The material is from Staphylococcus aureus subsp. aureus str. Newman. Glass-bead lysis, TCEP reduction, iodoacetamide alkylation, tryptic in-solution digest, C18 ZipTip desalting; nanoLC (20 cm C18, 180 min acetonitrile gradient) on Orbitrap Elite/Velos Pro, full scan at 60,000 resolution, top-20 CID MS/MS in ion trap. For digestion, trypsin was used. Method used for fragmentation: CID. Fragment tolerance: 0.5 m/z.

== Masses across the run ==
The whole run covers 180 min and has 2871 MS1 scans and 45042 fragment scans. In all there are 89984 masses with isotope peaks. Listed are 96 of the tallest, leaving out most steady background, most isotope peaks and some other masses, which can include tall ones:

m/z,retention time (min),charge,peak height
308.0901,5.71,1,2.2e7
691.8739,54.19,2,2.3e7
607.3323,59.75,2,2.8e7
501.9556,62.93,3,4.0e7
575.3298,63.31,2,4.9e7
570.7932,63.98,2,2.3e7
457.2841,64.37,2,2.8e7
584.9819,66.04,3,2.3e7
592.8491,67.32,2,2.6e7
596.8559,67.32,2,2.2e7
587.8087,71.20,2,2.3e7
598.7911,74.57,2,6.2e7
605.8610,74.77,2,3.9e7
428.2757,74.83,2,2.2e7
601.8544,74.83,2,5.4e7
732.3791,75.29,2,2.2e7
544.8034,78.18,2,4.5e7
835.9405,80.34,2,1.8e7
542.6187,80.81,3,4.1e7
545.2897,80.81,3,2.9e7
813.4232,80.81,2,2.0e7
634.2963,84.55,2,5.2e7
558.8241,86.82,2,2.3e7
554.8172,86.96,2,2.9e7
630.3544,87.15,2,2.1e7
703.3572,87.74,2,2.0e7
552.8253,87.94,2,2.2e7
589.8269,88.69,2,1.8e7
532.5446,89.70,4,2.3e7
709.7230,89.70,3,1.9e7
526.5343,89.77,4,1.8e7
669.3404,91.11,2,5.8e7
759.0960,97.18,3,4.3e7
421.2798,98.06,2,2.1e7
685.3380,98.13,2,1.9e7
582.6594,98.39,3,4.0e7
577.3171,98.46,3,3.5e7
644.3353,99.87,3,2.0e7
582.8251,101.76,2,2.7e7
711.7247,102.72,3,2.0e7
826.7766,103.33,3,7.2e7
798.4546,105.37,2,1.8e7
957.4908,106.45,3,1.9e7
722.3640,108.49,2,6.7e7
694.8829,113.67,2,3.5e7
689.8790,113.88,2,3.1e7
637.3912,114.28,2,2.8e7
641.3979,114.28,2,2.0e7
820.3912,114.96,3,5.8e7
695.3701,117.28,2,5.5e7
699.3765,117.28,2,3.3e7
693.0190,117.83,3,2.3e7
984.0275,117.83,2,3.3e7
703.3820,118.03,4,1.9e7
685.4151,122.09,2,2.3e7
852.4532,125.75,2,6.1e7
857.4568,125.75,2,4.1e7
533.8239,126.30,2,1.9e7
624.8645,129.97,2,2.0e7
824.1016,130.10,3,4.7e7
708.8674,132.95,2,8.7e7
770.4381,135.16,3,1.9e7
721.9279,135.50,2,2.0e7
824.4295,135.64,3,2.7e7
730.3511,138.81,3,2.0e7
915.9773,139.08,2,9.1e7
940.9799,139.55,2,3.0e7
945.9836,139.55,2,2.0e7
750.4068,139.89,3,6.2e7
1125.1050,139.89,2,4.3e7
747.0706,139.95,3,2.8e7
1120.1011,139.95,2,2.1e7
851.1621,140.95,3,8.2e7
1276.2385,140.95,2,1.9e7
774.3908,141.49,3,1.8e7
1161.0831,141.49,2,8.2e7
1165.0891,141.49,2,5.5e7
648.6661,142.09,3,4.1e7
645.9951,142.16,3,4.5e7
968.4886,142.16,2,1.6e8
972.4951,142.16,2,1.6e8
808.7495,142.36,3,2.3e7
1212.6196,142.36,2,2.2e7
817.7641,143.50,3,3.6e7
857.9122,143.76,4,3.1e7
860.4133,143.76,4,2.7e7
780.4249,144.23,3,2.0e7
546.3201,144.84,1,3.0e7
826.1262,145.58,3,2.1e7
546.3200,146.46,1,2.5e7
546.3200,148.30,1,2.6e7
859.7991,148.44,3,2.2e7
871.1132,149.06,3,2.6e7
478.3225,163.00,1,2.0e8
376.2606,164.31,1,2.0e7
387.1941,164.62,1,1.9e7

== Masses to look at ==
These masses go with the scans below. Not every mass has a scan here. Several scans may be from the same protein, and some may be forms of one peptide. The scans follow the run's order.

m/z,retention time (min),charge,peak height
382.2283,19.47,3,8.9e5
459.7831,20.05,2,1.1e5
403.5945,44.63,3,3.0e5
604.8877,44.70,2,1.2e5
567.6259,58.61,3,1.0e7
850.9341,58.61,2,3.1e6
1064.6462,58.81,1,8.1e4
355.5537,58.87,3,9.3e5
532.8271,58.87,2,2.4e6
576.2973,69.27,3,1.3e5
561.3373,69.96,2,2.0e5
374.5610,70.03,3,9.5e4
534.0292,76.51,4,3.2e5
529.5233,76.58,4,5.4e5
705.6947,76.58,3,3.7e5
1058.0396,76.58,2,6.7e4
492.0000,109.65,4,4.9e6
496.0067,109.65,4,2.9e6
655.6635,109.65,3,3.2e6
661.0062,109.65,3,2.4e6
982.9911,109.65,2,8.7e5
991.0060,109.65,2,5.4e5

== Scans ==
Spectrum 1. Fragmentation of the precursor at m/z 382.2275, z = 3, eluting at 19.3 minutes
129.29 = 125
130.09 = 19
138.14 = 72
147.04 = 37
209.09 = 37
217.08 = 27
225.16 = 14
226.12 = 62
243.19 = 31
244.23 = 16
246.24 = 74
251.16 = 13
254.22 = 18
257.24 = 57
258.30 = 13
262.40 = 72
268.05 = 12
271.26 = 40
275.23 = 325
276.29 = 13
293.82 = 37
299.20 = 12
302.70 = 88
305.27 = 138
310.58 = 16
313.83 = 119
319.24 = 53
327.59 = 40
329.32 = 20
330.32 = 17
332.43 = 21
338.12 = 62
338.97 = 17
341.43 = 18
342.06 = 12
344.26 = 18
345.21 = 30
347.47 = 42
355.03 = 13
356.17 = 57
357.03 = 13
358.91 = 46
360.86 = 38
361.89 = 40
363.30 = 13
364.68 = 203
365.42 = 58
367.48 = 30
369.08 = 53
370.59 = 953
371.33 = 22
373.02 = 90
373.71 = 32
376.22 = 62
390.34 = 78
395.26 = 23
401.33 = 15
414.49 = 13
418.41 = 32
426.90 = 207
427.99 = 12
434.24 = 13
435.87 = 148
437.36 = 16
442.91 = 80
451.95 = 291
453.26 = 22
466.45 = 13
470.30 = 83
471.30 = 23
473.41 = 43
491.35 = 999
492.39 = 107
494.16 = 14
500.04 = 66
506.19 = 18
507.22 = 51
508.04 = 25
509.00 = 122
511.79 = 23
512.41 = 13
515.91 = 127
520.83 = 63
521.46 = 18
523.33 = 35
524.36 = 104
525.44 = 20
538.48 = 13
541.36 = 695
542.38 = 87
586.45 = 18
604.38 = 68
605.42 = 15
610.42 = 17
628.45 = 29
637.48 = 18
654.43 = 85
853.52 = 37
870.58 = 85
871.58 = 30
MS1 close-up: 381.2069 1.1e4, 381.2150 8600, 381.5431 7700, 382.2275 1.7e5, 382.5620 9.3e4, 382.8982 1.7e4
Assignment: NKLNALTDKK
Posterior probability: 99%
Lower-ranked matches: none in contention
Identified fragments:
* 275.23 = y2 +KK
* 390.34 = y3 +D
* 491.35 = y4 +T
* 604.38 = y5 +L
* 302.70 = y5++
* 395.26 = y7++ +NA
* 451.95 = y8++ +L
* 515.91 = y9++ +K
* 243.19 = b2 +NK
* 470.30 = b4 +LN
* 541.36 = b5 +A
* 271.26 = b5++
* 654.43 = b6 +L
* 870.58 = b8 +TD
* 435.87 = b8++
* 257.24 = y2-H2O
* 442.91 = y8-H2O++
* 453.26 = b4-NH3
* 523.33 = b5-H2O
* 524.36 = b5-NH3
* 853.52 = b8-NH3
* 426.90 = b8-H2O++
* 471.30 = b4 isotope
* 492.39 = y4 isotope
* 525.44 = b5-NH3 isotope
* 542.38 = b5 isotope
* 605.42 = y5 isotope
* 871.58 = b8 isotope

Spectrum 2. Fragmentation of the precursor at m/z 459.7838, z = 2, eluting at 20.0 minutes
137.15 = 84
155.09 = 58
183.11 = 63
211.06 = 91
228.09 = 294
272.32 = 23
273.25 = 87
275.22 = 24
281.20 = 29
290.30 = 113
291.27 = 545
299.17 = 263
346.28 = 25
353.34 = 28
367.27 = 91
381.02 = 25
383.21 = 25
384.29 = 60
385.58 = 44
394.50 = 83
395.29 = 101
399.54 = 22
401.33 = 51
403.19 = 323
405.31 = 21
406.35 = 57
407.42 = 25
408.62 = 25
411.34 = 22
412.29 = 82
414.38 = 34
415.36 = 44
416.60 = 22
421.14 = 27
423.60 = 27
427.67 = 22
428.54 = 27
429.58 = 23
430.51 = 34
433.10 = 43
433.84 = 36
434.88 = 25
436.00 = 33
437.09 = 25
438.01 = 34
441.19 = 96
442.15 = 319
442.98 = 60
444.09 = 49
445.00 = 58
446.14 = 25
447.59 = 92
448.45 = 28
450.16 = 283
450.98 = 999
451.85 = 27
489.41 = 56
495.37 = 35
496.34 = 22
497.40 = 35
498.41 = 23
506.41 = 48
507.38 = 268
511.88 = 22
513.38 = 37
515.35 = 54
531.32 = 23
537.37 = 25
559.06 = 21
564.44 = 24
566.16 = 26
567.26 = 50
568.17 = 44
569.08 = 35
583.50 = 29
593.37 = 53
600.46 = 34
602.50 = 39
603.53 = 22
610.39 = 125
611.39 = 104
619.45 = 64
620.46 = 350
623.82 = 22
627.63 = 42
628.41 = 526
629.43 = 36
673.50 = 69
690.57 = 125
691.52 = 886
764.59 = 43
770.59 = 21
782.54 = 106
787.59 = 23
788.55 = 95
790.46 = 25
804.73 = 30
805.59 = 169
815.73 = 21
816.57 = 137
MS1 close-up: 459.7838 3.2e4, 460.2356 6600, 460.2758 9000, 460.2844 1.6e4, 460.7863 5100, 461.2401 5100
Assignment: LNALTDK[Label:13C(6)15N(2)]K[Label:13C(6)15N(2)]
Posterior probability: 99%
Lower-ranked matches: none in contention
Identified fragments:
* 155.09 = y1 +K[Label:13C(6)15N(2)]
* 291.27 = y2 +K[Label:13C(6)15N(2)]
* 406.35 = y3 +D
* 507.38 = y4 +T
* 620.46 = y5 +L
* 691.52 = y6 +A
* 805.59 = y7 +N
* 403.19 = y7++
* 228.09 = b2 +LN
* 299.17 = b3 +A
* 412.29 = b4 +L
* 513.38 = b5 +T
* 628.41 = b6 +D
* 764.59 = b7 +K[Label:13C(6)15N(2)]
* 137.15 = y1-H2O
* 273.25 = y2-H2O
* 489.41 = y4-H2O
* 673.50 = y6-H2O
* 788.55 = y7-NH3
* 211.06 = b2-NH3
* 281.20 = b3-H2O
* 395.29 = b4-NH3
* 495.37 = b5-H2O
* 610.39 = b6-H2O
* 450.98 = precursor-H2O++
* 629.43 = b6 isotope

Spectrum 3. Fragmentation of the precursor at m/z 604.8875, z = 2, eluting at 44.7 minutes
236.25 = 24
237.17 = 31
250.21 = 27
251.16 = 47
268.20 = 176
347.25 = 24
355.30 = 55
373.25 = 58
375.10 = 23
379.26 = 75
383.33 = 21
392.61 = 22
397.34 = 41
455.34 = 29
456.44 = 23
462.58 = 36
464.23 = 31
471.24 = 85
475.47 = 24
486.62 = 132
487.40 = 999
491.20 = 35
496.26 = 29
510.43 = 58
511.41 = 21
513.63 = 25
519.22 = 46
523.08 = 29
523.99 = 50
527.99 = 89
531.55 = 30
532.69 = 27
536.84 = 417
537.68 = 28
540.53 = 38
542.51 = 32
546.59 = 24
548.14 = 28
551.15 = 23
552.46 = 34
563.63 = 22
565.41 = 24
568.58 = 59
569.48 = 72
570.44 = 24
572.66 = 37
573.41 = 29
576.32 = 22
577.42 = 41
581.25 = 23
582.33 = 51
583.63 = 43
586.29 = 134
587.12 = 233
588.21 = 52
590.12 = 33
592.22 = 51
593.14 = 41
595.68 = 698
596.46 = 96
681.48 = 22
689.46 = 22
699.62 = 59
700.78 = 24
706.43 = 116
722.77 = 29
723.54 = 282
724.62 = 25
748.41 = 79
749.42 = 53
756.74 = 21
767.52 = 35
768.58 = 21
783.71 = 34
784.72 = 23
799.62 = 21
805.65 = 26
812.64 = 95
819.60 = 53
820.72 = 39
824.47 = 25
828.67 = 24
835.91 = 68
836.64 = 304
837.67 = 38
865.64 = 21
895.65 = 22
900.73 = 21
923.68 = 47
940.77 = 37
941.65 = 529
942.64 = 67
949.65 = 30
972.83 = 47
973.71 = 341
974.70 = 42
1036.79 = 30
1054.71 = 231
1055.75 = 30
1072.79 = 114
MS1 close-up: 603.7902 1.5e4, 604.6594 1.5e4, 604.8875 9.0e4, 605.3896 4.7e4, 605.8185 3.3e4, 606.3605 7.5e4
Assignment: K[Label:13C(6)15N(2)]VHINVIEIK[Label:13C(6)15N(2)]
Posterior probability: 99%
Lower-ranked matches: none in contention
Identified fragments:
* 268.20 = y2 +IK[Label:13C(6)15N(2)]
* 397.34 = y3 +E
* 510.43 = y4 +I
* 723.54 = y6 +NV
* 836.64 = y7 +I
* 973.71 = y8 +H
* 487.40 = y8++
* 1072.79 = y9 +V
* 536.84 = y9++
* 236.25 = b2 +K[Label:13C(6)15N(2)]V
* 373.25 = b3 +H
* 486.62 = b4 +I
* 699.62 = b6 +NV
* 812.64 = b7 +I
* 941.65 = b8 +E
* 1054.71 = b9 +I
* 706.43 = y6-NH3
* 819.60 = y7-NH3
* 355.30 = b3-H2O
* 681.48 = b6-H2O
* 923.68 = b8-H2O
* 1036.79 = b9-H2O
* 527.99 = b9++ or y9-H2O++
* 595.68 = precursor-H2O++
* 511.41 = y4 isotope
* 700.78 = b6 isotope
* 724.62 = y6 isotope
* 837.67 = y7 isotope
* 942.64 = b8 isotope
* 974.70 = y8 isotope

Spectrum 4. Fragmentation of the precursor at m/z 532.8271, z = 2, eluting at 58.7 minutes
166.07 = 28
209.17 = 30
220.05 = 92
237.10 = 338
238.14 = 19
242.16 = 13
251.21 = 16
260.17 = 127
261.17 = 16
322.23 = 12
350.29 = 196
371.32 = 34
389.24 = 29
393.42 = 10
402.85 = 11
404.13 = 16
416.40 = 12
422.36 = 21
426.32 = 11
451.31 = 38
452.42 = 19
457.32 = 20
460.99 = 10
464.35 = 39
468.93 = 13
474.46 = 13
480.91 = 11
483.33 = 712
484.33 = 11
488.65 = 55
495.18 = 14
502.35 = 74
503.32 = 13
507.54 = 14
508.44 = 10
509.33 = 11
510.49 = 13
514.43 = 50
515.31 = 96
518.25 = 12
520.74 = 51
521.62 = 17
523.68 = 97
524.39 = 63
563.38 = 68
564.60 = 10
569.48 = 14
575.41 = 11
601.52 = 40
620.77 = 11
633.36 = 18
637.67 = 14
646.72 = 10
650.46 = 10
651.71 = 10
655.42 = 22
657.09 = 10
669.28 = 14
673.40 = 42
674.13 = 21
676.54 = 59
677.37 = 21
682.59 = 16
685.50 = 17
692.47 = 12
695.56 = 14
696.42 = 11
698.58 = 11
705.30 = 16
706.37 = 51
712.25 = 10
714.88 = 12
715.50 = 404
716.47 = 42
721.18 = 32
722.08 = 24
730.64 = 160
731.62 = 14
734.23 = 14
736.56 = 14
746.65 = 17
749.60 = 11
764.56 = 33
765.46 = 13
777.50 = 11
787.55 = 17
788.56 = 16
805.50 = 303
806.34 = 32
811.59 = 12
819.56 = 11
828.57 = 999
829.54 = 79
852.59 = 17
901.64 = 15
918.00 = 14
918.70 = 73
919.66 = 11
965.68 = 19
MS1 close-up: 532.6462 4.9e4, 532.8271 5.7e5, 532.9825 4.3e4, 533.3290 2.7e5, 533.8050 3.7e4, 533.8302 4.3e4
Assignment: VHINVIEIK
Posterior probability: 99%
Lower-ranked matches: none in contention
Identified fragments:
* 260.17 = y2 +IK
* 389.24 = y3 +E
* 502.35 = y4 +I
* 601.52 = y5 +V
* 715.50 = y6 +N
* 828.57 = y7 +I
* 483.33 = y8++ +H
* 237.10 = b2 +VH
* 350.29 = b3 +I
* 464.35 = b4 +N
* 563.38 = b5 +V
* 676.54 = b6 +I
* 805.50 = b7 +E
* 918.70 = b8 +I
* 371.32 = y3-H2O
* 209.17 = a2
* 523.68 = precursor-H2O++
* 503.32 = y4 isotope
* 677.37 = b6 isotope
* 716.47 = y6 isotope
* 806.34 = b7 isotope
* 829.54 = y7 isotope
* 919.66 = b8 isotope

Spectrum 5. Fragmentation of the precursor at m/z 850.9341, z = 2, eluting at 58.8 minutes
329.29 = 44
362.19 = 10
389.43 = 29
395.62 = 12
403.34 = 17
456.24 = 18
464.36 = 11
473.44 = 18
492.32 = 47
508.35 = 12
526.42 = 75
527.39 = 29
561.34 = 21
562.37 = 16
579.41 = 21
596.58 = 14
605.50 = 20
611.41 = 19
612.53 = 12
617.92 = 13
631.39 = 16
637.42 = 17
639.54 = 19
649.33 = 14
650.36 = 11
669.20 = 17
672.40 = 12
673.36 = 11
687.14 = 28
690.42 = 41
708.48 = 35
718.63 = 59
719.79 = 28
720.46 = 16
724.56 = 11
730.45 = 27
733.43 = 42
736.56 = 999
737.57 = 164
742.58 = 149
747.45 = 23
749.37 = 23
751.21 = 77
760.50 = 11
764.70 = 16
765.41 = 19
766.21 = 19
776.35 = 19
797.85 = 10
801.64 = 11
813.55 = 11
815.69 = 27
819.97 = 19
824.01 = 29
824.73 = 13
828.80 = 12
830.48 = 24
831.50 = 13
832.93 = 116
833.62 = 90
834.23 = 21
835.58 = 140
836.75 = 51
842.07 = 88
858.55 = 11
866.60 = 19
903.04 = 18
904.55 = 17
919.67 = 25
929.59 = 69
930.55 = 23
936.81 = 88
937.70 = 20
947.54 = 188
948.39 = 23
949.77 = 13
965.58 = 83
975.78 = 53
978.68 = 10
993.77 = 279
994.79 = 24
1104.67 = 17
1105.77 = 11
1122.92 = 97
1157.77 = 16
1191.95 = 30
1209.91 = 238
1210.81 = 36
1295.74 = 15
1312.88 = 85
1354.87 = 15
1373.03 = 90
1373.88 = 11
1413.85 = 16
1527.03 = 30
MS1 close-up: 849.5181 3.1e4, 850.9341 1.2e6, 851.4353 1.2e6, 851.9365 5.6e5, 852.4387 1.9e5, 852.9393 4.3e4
Assignment: AEQYSEGTVPLHTLR
Posterior probability: 99%
Lower-ranked matches: none in contention
Identified fragments:
* 389.43 = y3 +TLR
* 526.42 = y4 +H
* 736.56 = y6 +PL
* 835.58 = y7 +V
* 936.81 = y8 +T
* 993.77 = y9 +G
* 1122.92 = y10 +E
* 1209.91 = y11 +S
* 1373.03 = y12 +Y
* 687.14 = y12++
* 751.21 = y13++ +Q
* 815.69 = y14++ +E
* 329.29 = b3 +AEQ
* 492.32 = b4 +Y
* 579.41 = b5 +S
* 708.48 = b6 +E
* 965.58 = b9 +GTV
* 1312.88 = b12 +PLH
* 1527.03 = b14 +TL
* 718.63 = y6-H2O
* 919.67 = y8-NH3
* 975.78 = y9-H2O
* 1191.95 = y11-H2O
* 561.34 = b5-H2O
* 690.42 = b6-H2O
* 747.45 = b7-H2O
* 947.54 = b9-H2O
* 842.07 = precursor-H2O++
* 527.39 = y4 isotope
* 719.79 = y6-H2O isotope
* 737.57 = y6 isotope
* 836.75 = y7 isotope
* 937.70 = y8 isotope
* 948.39 = b9-H2O isotope
* 994.79 = y9 isotope
* 1210.81 = y11 isotope
* 1373.88 = y12 isotope

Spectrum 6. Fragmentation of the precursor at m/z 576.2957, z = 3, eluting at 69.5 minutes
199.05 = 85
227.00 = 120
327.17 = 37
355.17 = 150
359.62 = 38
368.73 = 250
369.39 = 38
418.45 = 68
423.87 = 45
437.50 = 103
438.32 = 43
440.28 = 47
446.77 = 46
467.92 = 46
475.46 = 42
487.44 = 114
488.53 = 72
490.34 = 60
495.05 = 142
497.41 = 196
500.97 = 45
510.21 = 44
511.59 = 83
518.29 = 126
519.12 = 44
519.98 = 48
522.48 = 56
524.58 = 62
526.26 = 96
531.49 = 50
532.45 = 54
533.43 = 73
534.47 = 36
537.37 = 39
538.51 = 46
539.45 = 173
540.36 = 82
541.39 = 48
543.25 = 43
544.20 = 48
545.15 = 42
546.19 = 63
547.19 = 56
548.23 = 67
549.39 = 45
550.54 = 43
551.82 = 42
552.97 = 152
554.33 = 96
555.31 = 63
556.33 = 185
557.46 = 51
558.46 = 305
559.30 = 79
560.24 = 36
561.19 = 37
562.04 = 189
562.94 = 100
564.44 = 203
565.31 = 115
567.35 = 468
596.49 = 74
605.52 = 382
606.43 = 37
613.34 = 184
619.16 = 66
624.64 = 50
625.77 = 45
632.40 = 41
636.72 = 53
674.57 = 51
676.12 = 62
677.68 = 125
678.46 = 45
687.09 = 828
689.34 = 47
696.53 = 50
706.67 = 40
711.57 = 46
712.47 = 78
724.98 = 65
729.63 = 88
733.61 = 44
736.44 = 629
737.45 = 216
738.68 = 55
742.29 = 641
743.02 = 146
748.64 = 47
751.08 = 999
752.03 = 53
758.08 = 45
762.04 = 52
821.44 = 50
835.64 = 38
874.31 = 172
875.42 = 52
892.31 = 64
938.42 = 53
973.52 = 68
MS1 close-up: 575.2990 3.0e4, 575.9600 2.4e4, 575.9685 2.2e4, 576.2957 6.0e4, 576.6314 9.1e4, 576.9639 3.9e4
Against scan 5, this peptide measures about 26.01 Da heavier. Recurring here: that scan's y4, y6, y7, y12++ and y13++. Moved by the same mass: scan 5's b3 to 355.17, b4 to 518.29.
Assignment: [Delta:H(2)C(2)]-AEQYSEGTVPLHTLR
Posterior probability: 85%
Lower-ranked matches: none in contention
Identified fragments:
* 526.26 = y4
* 736.44 = y6 +PL
* 368.73 = y6++
* 835.64 = y7 +V
* 497.41 = y9++ +GT
* 562.04 = y10++ +E
* 605.52 = y11++ +S
* 687.09 = y12++ +Y
* 751.08 = y13++ +Q
* 227.00 = b2 +[Delta:H(2)C(2)]-AE
* 355.17 = b3 +Q
* 518.29 = b4 +Y
* 892.31 = b8
* 552.97 = y10-H2O++
* 874.31 = b8-H2O
* 487.44 = b9-H2O++
* 199.05 = a2
* 327.17 = a3
* 519.12 = b4 isotope
* 737.45 = y6 isotope
* 875.42 = b8-H2O isotope

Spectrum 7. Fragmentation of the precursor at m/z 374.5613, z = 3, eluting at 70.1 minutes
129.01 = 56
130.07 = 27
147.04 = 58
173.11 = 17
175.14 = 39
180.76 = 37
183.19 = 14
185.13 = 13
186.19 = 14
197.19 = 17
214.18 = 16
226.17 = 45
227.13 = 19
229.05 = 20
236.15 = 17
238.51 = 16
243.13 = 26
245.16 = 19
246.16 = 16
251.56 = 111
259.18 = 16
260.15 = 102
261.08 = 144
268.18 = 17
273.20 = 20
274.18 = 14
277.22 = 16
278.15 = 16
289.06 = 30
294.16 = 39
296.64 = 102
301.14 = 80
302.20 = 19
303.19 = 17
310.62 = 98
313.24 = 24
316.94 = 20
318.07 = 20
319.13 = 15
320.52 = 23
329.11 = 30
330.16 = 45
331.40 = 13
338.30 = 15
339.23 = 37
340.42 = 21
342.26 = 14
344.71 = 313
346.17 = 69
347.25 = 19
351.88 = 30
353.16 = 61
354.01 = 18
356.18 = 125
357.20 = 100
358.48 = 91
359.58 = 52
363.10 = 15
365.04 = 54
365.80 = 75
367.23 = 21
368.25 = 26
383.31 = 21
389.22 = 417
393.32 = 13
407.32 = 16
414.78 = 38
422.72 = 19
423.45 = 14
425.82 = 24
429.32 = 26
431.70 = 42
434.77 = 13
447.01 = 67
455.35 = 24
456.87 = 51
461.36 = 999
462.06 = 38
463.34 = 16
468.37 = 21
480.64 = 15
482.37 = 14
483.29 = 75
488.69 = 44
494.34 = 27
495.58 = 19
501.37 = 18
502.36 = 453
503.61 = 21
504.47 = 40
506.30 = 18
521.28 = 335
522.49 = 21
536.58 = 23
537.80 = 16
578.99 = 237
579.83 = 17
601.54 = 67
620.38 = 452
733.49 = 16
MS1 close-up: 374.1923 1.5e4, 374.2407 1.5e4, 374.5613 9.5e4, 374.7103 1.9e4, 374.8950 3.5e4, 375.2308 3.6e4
Compared with scan 4, this peptide measures about 57.02 Da heavier. Shared peaks include scan 4's y2, y3, y4 and y8++. Moved by the same mass: that scan's b2 to 294.16, b4 to 521.28, b5 to 620.38.
Assignment: [Carbamidomethyl]-VHINVIEIK
Posterior probability: 90%
Lower-ranked matches: none in contention
Identified fragments:
* 147.04 = y1 +K
* 260.15 = y2 +I
* 389.22 = y3 +E
* 502.36 = y4 +I
* 251.56 = y4++
* 414.78 = y7++ +INV
* 483.29 = y8++ +H
* 294.16 = b2 +[Carbamidomethyl]-VH
* 521.28 = b4 +IN
* 261.08 = b4++
* 620.38 = b5 +V
* 310.62 = b5++
* 367.23 = b6++ +I
* 431.70 = b7++ +E
* 358.48 = y6++ or b6-H2O++

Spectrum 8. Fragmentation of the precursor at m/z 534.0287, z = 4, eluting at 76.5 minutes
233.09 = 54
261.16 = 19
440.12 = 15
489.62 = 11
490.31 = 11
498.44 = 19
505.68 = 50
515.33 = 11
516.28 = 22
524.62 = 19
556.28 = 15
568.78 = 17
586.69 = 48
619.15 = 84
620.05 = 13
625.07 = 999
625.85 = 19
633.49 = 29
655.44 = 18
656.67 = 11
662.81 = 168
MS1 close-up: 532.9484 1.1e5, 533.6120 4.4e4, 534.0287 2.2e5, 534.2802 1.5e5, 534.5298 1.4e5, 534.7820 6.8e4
Assignment: FIDNELK[Label:13C(6)15N(2)]EASVSHVEIER[Label:13C(6)15N(4)]
Posterior probability: 99%
Lower-ranked matches: none in contention
Identified fragments:
* 633.49 = y11++
* 505.68 = y13+++ +LK[Label:13C(6)15N(2)]
* 586.69 = y15+++ +NE
* 625.07 = y16+++ +D
* 233.09 = a2
* 619.15 = b5 or b11-H2O++

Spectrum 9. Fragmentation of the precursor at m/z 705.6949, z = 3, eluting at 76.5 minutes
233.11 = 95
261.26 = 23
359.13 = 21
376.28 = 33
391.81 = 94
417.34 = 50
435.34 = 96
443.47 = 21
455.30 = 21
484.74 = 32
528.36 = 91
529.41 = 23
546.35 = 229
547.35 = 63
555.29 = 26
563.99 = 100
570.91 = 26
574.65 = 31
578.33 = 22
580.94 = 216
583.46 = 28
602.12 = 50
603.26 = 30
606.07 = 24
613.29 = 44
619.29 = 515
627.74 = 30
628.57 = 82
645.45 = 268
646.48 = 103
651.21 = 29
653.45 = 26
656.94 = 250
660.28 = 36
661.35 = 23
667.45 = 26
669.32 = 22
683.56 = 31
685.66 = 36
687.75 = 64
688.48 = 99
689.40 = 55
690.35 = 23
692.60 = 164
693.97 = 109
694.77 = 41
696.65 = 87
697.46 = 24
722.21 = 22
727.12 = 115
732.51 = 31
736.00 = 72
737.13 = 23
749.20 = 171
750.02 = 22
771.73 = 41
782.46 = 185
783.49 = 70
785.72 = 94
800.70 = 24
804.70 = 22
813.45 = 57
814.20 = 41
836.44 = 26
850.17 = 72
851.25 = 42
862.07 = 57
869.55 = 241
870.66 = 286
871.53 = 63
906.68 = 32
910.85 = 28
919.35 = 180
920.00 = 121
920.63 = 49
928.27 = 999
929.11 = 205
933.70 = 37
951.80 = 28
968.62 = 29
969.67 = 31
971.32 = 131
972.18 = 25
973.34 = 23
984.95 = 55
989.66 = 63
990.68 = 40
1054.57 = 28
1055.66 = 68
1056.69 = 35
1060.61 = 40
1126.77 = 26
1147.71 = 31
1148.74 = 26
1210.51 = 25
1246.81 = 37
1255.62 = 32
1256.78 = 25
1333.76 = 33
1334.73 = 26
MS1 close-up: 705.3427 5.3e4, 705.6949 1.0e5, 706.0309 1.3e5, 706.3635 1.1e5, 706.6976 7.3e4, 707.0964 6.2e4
Assignment: FIDNELKEASVSHVEIER
Posterior probability: 99%
Lower-ranked matches: none in contention
Identified fragments:
* 417.34 = y3 +IER
* 546.35 = y4 +E
* 645.45 = y5 +V
* 782.46 = y6 +H
* 391.81 = y6++
* 869.55 = y7 +S
* 435.34 = y7++
* 968.62 = y8 +V
* 1055.66 = y9 +S
* 1126.77 = y10 +A
* 563.99 = y10++
* 1255.62 = y11 +E
* 628.57 = y11++
* 692.60 = y12++ +K
* 749.20 = y13++ +L
* 813.45 = y14++ +E
* 870.66 = y15++ +N
* 580.94 = y15+++
* 928.27 = y16++ +D
* 656.94 = y17+++ +I
* 261.26 = b2 +FI
* 376.28 = b3 +D
* 619.29 = b5 +NE
* 732.51 = b6 +L
* 989.66 = b8 +KE
* 1060.61 = b9 +A
* 1147.71 = b10 +S
* 1246.81 = b11 +V
* 1333.76 = b12 +S
* 667.45 = b12++
* 736.00 = b13++ +H
* 785.72 = b14++ +V
* 971.32 = b17++ +EIE
* 727.12 = b13-H2O++
* 528.36 = y9++ or y4-H2O
* 547.35 = y4 isotope
* 646.48 = y5 isotope
* 783.49 = y6 isotope
* 990.68 = b8 isotope
* 1056.69 = y9 isotope
* 1148.74 = b10 isotope
* 1256.78 = y11 isotope
* 1334.73 = b12 isotope

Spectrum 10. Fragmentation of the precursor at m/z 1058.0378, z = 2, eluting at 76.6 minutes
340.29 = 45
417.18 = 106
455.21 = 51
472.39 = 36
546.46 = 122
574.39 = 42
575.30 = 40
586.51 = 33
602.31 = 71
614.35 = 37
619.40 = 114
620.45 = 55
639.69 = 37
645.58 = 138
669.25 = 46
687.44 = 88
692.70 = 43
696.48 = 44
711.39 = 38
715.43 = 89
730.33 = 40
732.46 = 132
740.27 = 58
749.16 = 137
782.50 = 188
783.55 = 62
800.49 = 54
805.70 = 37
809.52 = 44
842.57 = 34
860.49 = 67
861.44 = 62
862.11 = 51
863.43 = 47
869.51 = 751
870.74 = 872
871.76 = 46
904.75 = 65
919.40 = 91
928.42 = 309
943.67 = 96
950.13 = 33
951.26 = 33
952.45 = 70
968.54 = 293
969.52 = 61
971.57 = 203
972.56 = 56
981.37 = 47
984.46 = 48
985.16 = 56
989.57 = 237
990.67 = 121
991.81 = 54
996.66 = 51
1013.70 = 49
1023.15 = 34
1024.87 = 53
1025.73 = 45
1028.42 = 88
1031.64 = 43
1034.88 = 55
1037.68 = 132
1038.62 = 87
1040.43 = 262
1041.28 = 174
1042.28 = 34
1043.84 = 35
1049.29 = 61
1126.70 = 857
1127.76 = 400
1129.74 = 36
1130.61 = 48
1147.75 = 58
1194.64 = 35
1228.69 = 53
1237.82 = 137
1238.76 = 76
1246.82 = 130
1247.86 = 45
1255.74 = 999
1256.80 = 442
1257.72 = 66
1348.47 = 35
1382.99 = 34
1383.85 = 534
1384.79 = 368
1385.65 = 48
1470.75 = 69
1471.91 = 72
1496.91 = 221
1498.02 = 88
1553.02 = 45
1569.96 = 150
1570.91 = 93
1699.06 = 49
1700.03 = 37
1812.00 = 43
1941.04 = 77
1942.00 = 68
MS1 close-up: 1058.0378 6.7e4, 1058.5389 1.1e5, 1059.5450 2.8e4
Same neutral mass as scan 9, in a different charge state and at about the same time. Recurring here: that scan's y6, y7, y8, y10, y11, y13++, y15++ and y16++.
Assignment: FIDNELKEASVSHVEIER
Posterior probability: 99%
Lower-ranked matches: none in contention
Identified fragments:
* 417.18 = y3 +IER
* 546.46 = y4 +E
* 645.58 = y5 +V
* 782.50 = y6 +H
* 869.51 = y7 +S
* 968.54 = y8 +V
* 1126.70 = y10 +AS
* 1255.74 = y11 +E
* 1383.85 = y12 +K
* 1496.91 = y13 +L
* 749.16 = y13++
* 870.74 = y15++ +NE
* 928.42 = y16++ +D
* 619.40 = b5
* 732.46 = b6 +L
* 860.49 = b7 +K
* 989.57 = b8 +E
* 1147.75 = b10 +AS
* 1246.82 = b11 +V
* 1470.75 = b13 +SH
* 1569.96 = b14 +V
* 1699.06 = b15 +E
* 1812.00 = b16 +I
* 1941.04 = b17 +E
* 1037.68 = y9-H2O
* 1237.82 = y11-H2O
* 472.39 = b4-H2O
* 602.31 = b5-NH3
* 715.43 = b6-NH3
* 842.57 = b7-H2O
* 971.57 = b8-H2O
* 1129.74 = b10-H2O
* 1130.61 = b10-NH3
* 1228.69 = b11-H2O
* 1553.02 = b14-NH3
* 1049.29 = precursor-H2O++
* 620.45 = b5 isotope
* 783.55 = y6 isotope
* 969.52 = y8 isotope
* 990.67 = b8 isotope
* 1127.76 = y10 isotope
* 1247.86 = b11 isotope
* 1256.80 = y11 isotope
* 1384.79 = y12 isotope
* 1471.91 = b13 isotope
* 1498.02 = y13 isotope
* 1570.91 = b14 isotope
* 1700.03 = b15 isotope
* 1942.00 = b17 isotope

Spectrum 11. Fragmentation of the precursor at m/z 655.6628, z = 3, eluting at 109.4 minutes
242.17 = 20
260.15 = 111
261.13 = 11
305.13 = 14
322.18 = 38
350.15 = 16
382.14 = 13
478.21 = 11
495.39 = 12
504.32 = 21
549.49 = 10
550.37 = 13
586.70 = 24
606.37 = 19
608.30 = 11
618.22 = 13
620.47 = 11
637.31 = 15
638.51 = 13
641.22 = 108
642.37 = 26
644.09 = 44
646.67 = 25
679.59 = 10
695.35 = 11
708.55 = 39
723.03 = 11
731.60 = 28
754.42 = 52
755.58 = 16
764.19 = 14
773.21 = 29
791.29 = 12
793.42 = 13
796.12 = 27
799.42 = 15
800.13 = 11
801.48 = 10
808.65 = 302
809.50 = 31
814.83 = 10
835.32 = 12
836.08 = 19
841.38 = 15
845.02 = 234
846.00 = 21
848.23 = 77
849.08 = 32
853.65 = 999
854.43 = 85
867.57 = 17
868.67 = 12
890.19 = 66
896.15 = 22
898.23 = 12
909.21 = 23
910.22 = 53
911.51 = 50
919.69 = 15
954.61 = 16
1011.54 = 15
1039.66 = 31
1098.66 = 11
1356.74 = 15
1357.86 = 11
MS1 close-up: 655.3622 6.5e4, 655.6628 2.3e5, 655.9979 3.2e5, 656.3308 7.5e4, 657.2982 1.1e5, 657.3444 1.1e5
Assignment: WYAEKDFASLLHEDLK
Posterior probability: 99%
Lower-ranked matches: none in contention
Identified fragments:
* 260.15 = y2 +LK
* 504.32 = y4 +ED
* 641.22 = y5 +H
* 754.42 = y6 +L
* 586.70 = y10++
* 708.55 = y12++ +KD
* 773.21 = y13++ +E
* 808.65 = y14++ +A
* 890.19 = y15++ +Y
* 731.60 = b12++
* 796.12 = b13++ +E
* 853.65 = b14++ +D
* 910.22 = b15++ +L
* 322.18 = a2
* 642.37 = y5 isotope
* 755.58 = y6 isotope

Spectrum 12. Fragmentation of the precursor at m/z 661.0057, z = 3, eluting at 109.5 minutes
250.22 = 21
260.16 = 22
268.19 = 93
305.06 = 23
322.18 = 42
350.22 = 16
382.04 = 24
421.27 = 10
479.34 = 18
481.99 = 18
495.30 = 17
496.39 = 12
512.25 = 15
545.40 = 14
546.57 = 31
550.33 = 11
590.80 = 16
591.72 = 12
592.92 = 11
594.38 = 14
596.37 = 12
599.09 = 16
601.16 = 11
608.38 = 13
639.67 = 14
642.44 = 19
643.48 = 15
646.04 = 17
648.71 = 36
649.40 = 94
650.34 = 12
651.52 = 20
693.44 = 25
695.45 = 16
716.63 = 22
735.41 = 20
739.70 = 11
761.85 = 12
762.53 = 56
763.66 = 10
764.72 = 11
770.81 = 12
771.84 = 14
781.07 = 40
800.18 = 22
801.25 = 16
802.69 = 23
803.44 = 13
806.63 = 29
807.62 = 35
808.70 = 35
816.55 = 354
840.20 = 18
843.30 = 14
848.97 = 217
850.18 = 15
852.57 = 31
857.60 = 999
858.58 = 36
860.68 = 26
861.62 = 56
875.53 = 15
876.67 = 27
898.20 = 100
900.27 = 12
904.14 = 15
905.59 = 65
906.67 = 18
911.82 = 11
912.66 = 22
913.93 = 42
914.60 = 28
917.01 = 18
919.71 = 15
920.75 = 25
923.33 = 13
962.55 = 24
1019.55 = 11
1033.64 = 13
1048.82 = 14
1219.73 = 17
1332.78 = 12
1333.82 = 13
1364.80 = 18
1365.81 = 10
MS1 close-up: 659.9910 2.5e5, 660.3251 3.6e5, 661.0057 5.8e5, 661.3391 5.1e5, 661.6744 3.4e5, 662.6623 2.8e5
Compared with scan 11, this peptide measures about 16.03 Da heavier. Shifted by that mass, divided by the ion's charge: scan 11's y12++ to 716.63, y13++ to 781.07, y14++ to 816.55, y15++ to 898.20.
Assignment: WYAEK[Label:13C(6)15N(2)]DFASLLHEDLK[Label:13C(6)15N(2)]
Posterior probability: 99%
Lower-ranked matches: none in contention
Identified fragments:
* 268.19 = y2 +LK[Label:13C(6)15N(2)]
* 649.40 = y5 +HED
* 762.53 = y6 +L
* 382.04 = y6++
* 962.55 = y8 +SL
* 648.71 = y11++ +DFA
* 716.63 = y12++ +K[Label:13C(6)15N(2)]
* 781.07 = y13++ +E
* 816.55 = y14++ +A
* 898.20 = y15++ +Y
* 800.18 = b13++
* 857.60 = b14++ +D
* 913.93 = b15++ +L
* 250.22 = y2-H2O
* 807.62 = y14-H2O++
* 322.18 = a2
* 650.34 = y5 isotope
* 763.66 = y6 isotope

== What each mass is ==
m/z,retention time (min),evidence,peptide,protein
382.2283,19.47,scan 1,NKLNALTDKK,rpsC
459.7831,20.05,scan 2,LNALTDK[Label:13C(6)15N(2)]K[Label:13C(6)15N(2)],rpsC
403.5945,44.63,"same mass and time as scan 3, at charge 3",K[Label:13C(6)15N(2)]VHINVIEIK[Label:13C(6)15N(2)],rpsC
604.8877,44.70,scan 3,K[Label:13C(6)15N(2)]VHINVIEIK[Label:13C(6)15N(2)],rpsC
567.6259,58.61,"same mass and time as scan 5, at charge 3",AEQYSEGTVPLHTLR,rpsC
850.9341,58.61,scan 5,AEQYSEGTVPLHTLR,rpsC
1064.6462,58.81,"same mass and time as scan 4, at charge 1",VHINVIEIK,rpsC
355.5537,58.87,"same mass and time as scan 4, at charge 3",VHINVIEIK,rpsC
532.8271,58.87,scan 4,VHINVIEIK,rpsC
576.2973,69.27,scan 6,[Delta:H(2)C(2)]-AEQYSEGTVPLHTLR,rpsC
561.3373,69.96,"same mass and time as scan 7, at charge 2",[Carbamidomethyl]-VHINVIEIK,rpsC
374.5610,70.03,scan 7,[Carbamidomethyl]-VHINVIEIK,rpsC
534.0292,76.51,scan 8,FIDNELK[Label:13C(6)15N(2)]EASVSHVEIER[Label:13C(6)15N(4)],rpsC
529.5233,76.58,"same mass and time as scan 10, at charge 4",FIDNELKEASVSHVEIER,rpsC
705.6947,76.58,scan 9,FIDNELKEASVSHVEIER,rpsC
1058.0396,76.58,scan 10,FIDNELKEASVSHVEIER,rpsC
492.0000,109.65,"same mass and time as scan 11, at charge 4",WYAEKDFASLLHEDLK,rpsC
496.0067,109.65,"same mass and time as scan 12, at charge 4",WYAEK[Label:13C(6)15N(2)]DFASLLHEDLK[Label:13C(6)15N(2)],rpsC
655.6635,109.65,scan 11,WYAEKDFASLLHEDLK,rpsC
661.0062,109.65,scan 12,WYAEK[Label:13C(6)15N(2)]DFASLLHEDLK[Label:13C(6)15N(2)],rpsC
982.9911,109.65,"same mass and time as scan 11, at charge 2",WYAEKDFASLLHEDLK,rpsC
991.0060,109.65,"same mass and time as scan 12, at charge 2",WYAEK[Label:13C(6)15N(2)]DFASLLHEDLK[Label:13C(6)15N(2)],rpsC

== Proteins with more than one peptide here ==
- Scans 1, 2, 3, 4, 5, 6, 7, 8, 9, 10, 11 and 12: 7 peptides of Small ribosomal subunit protein uS3 (rpsC, A6QJ86). These scans cover residues 22-37, 41-58, 88-106 and 164-178 of its 217 residues.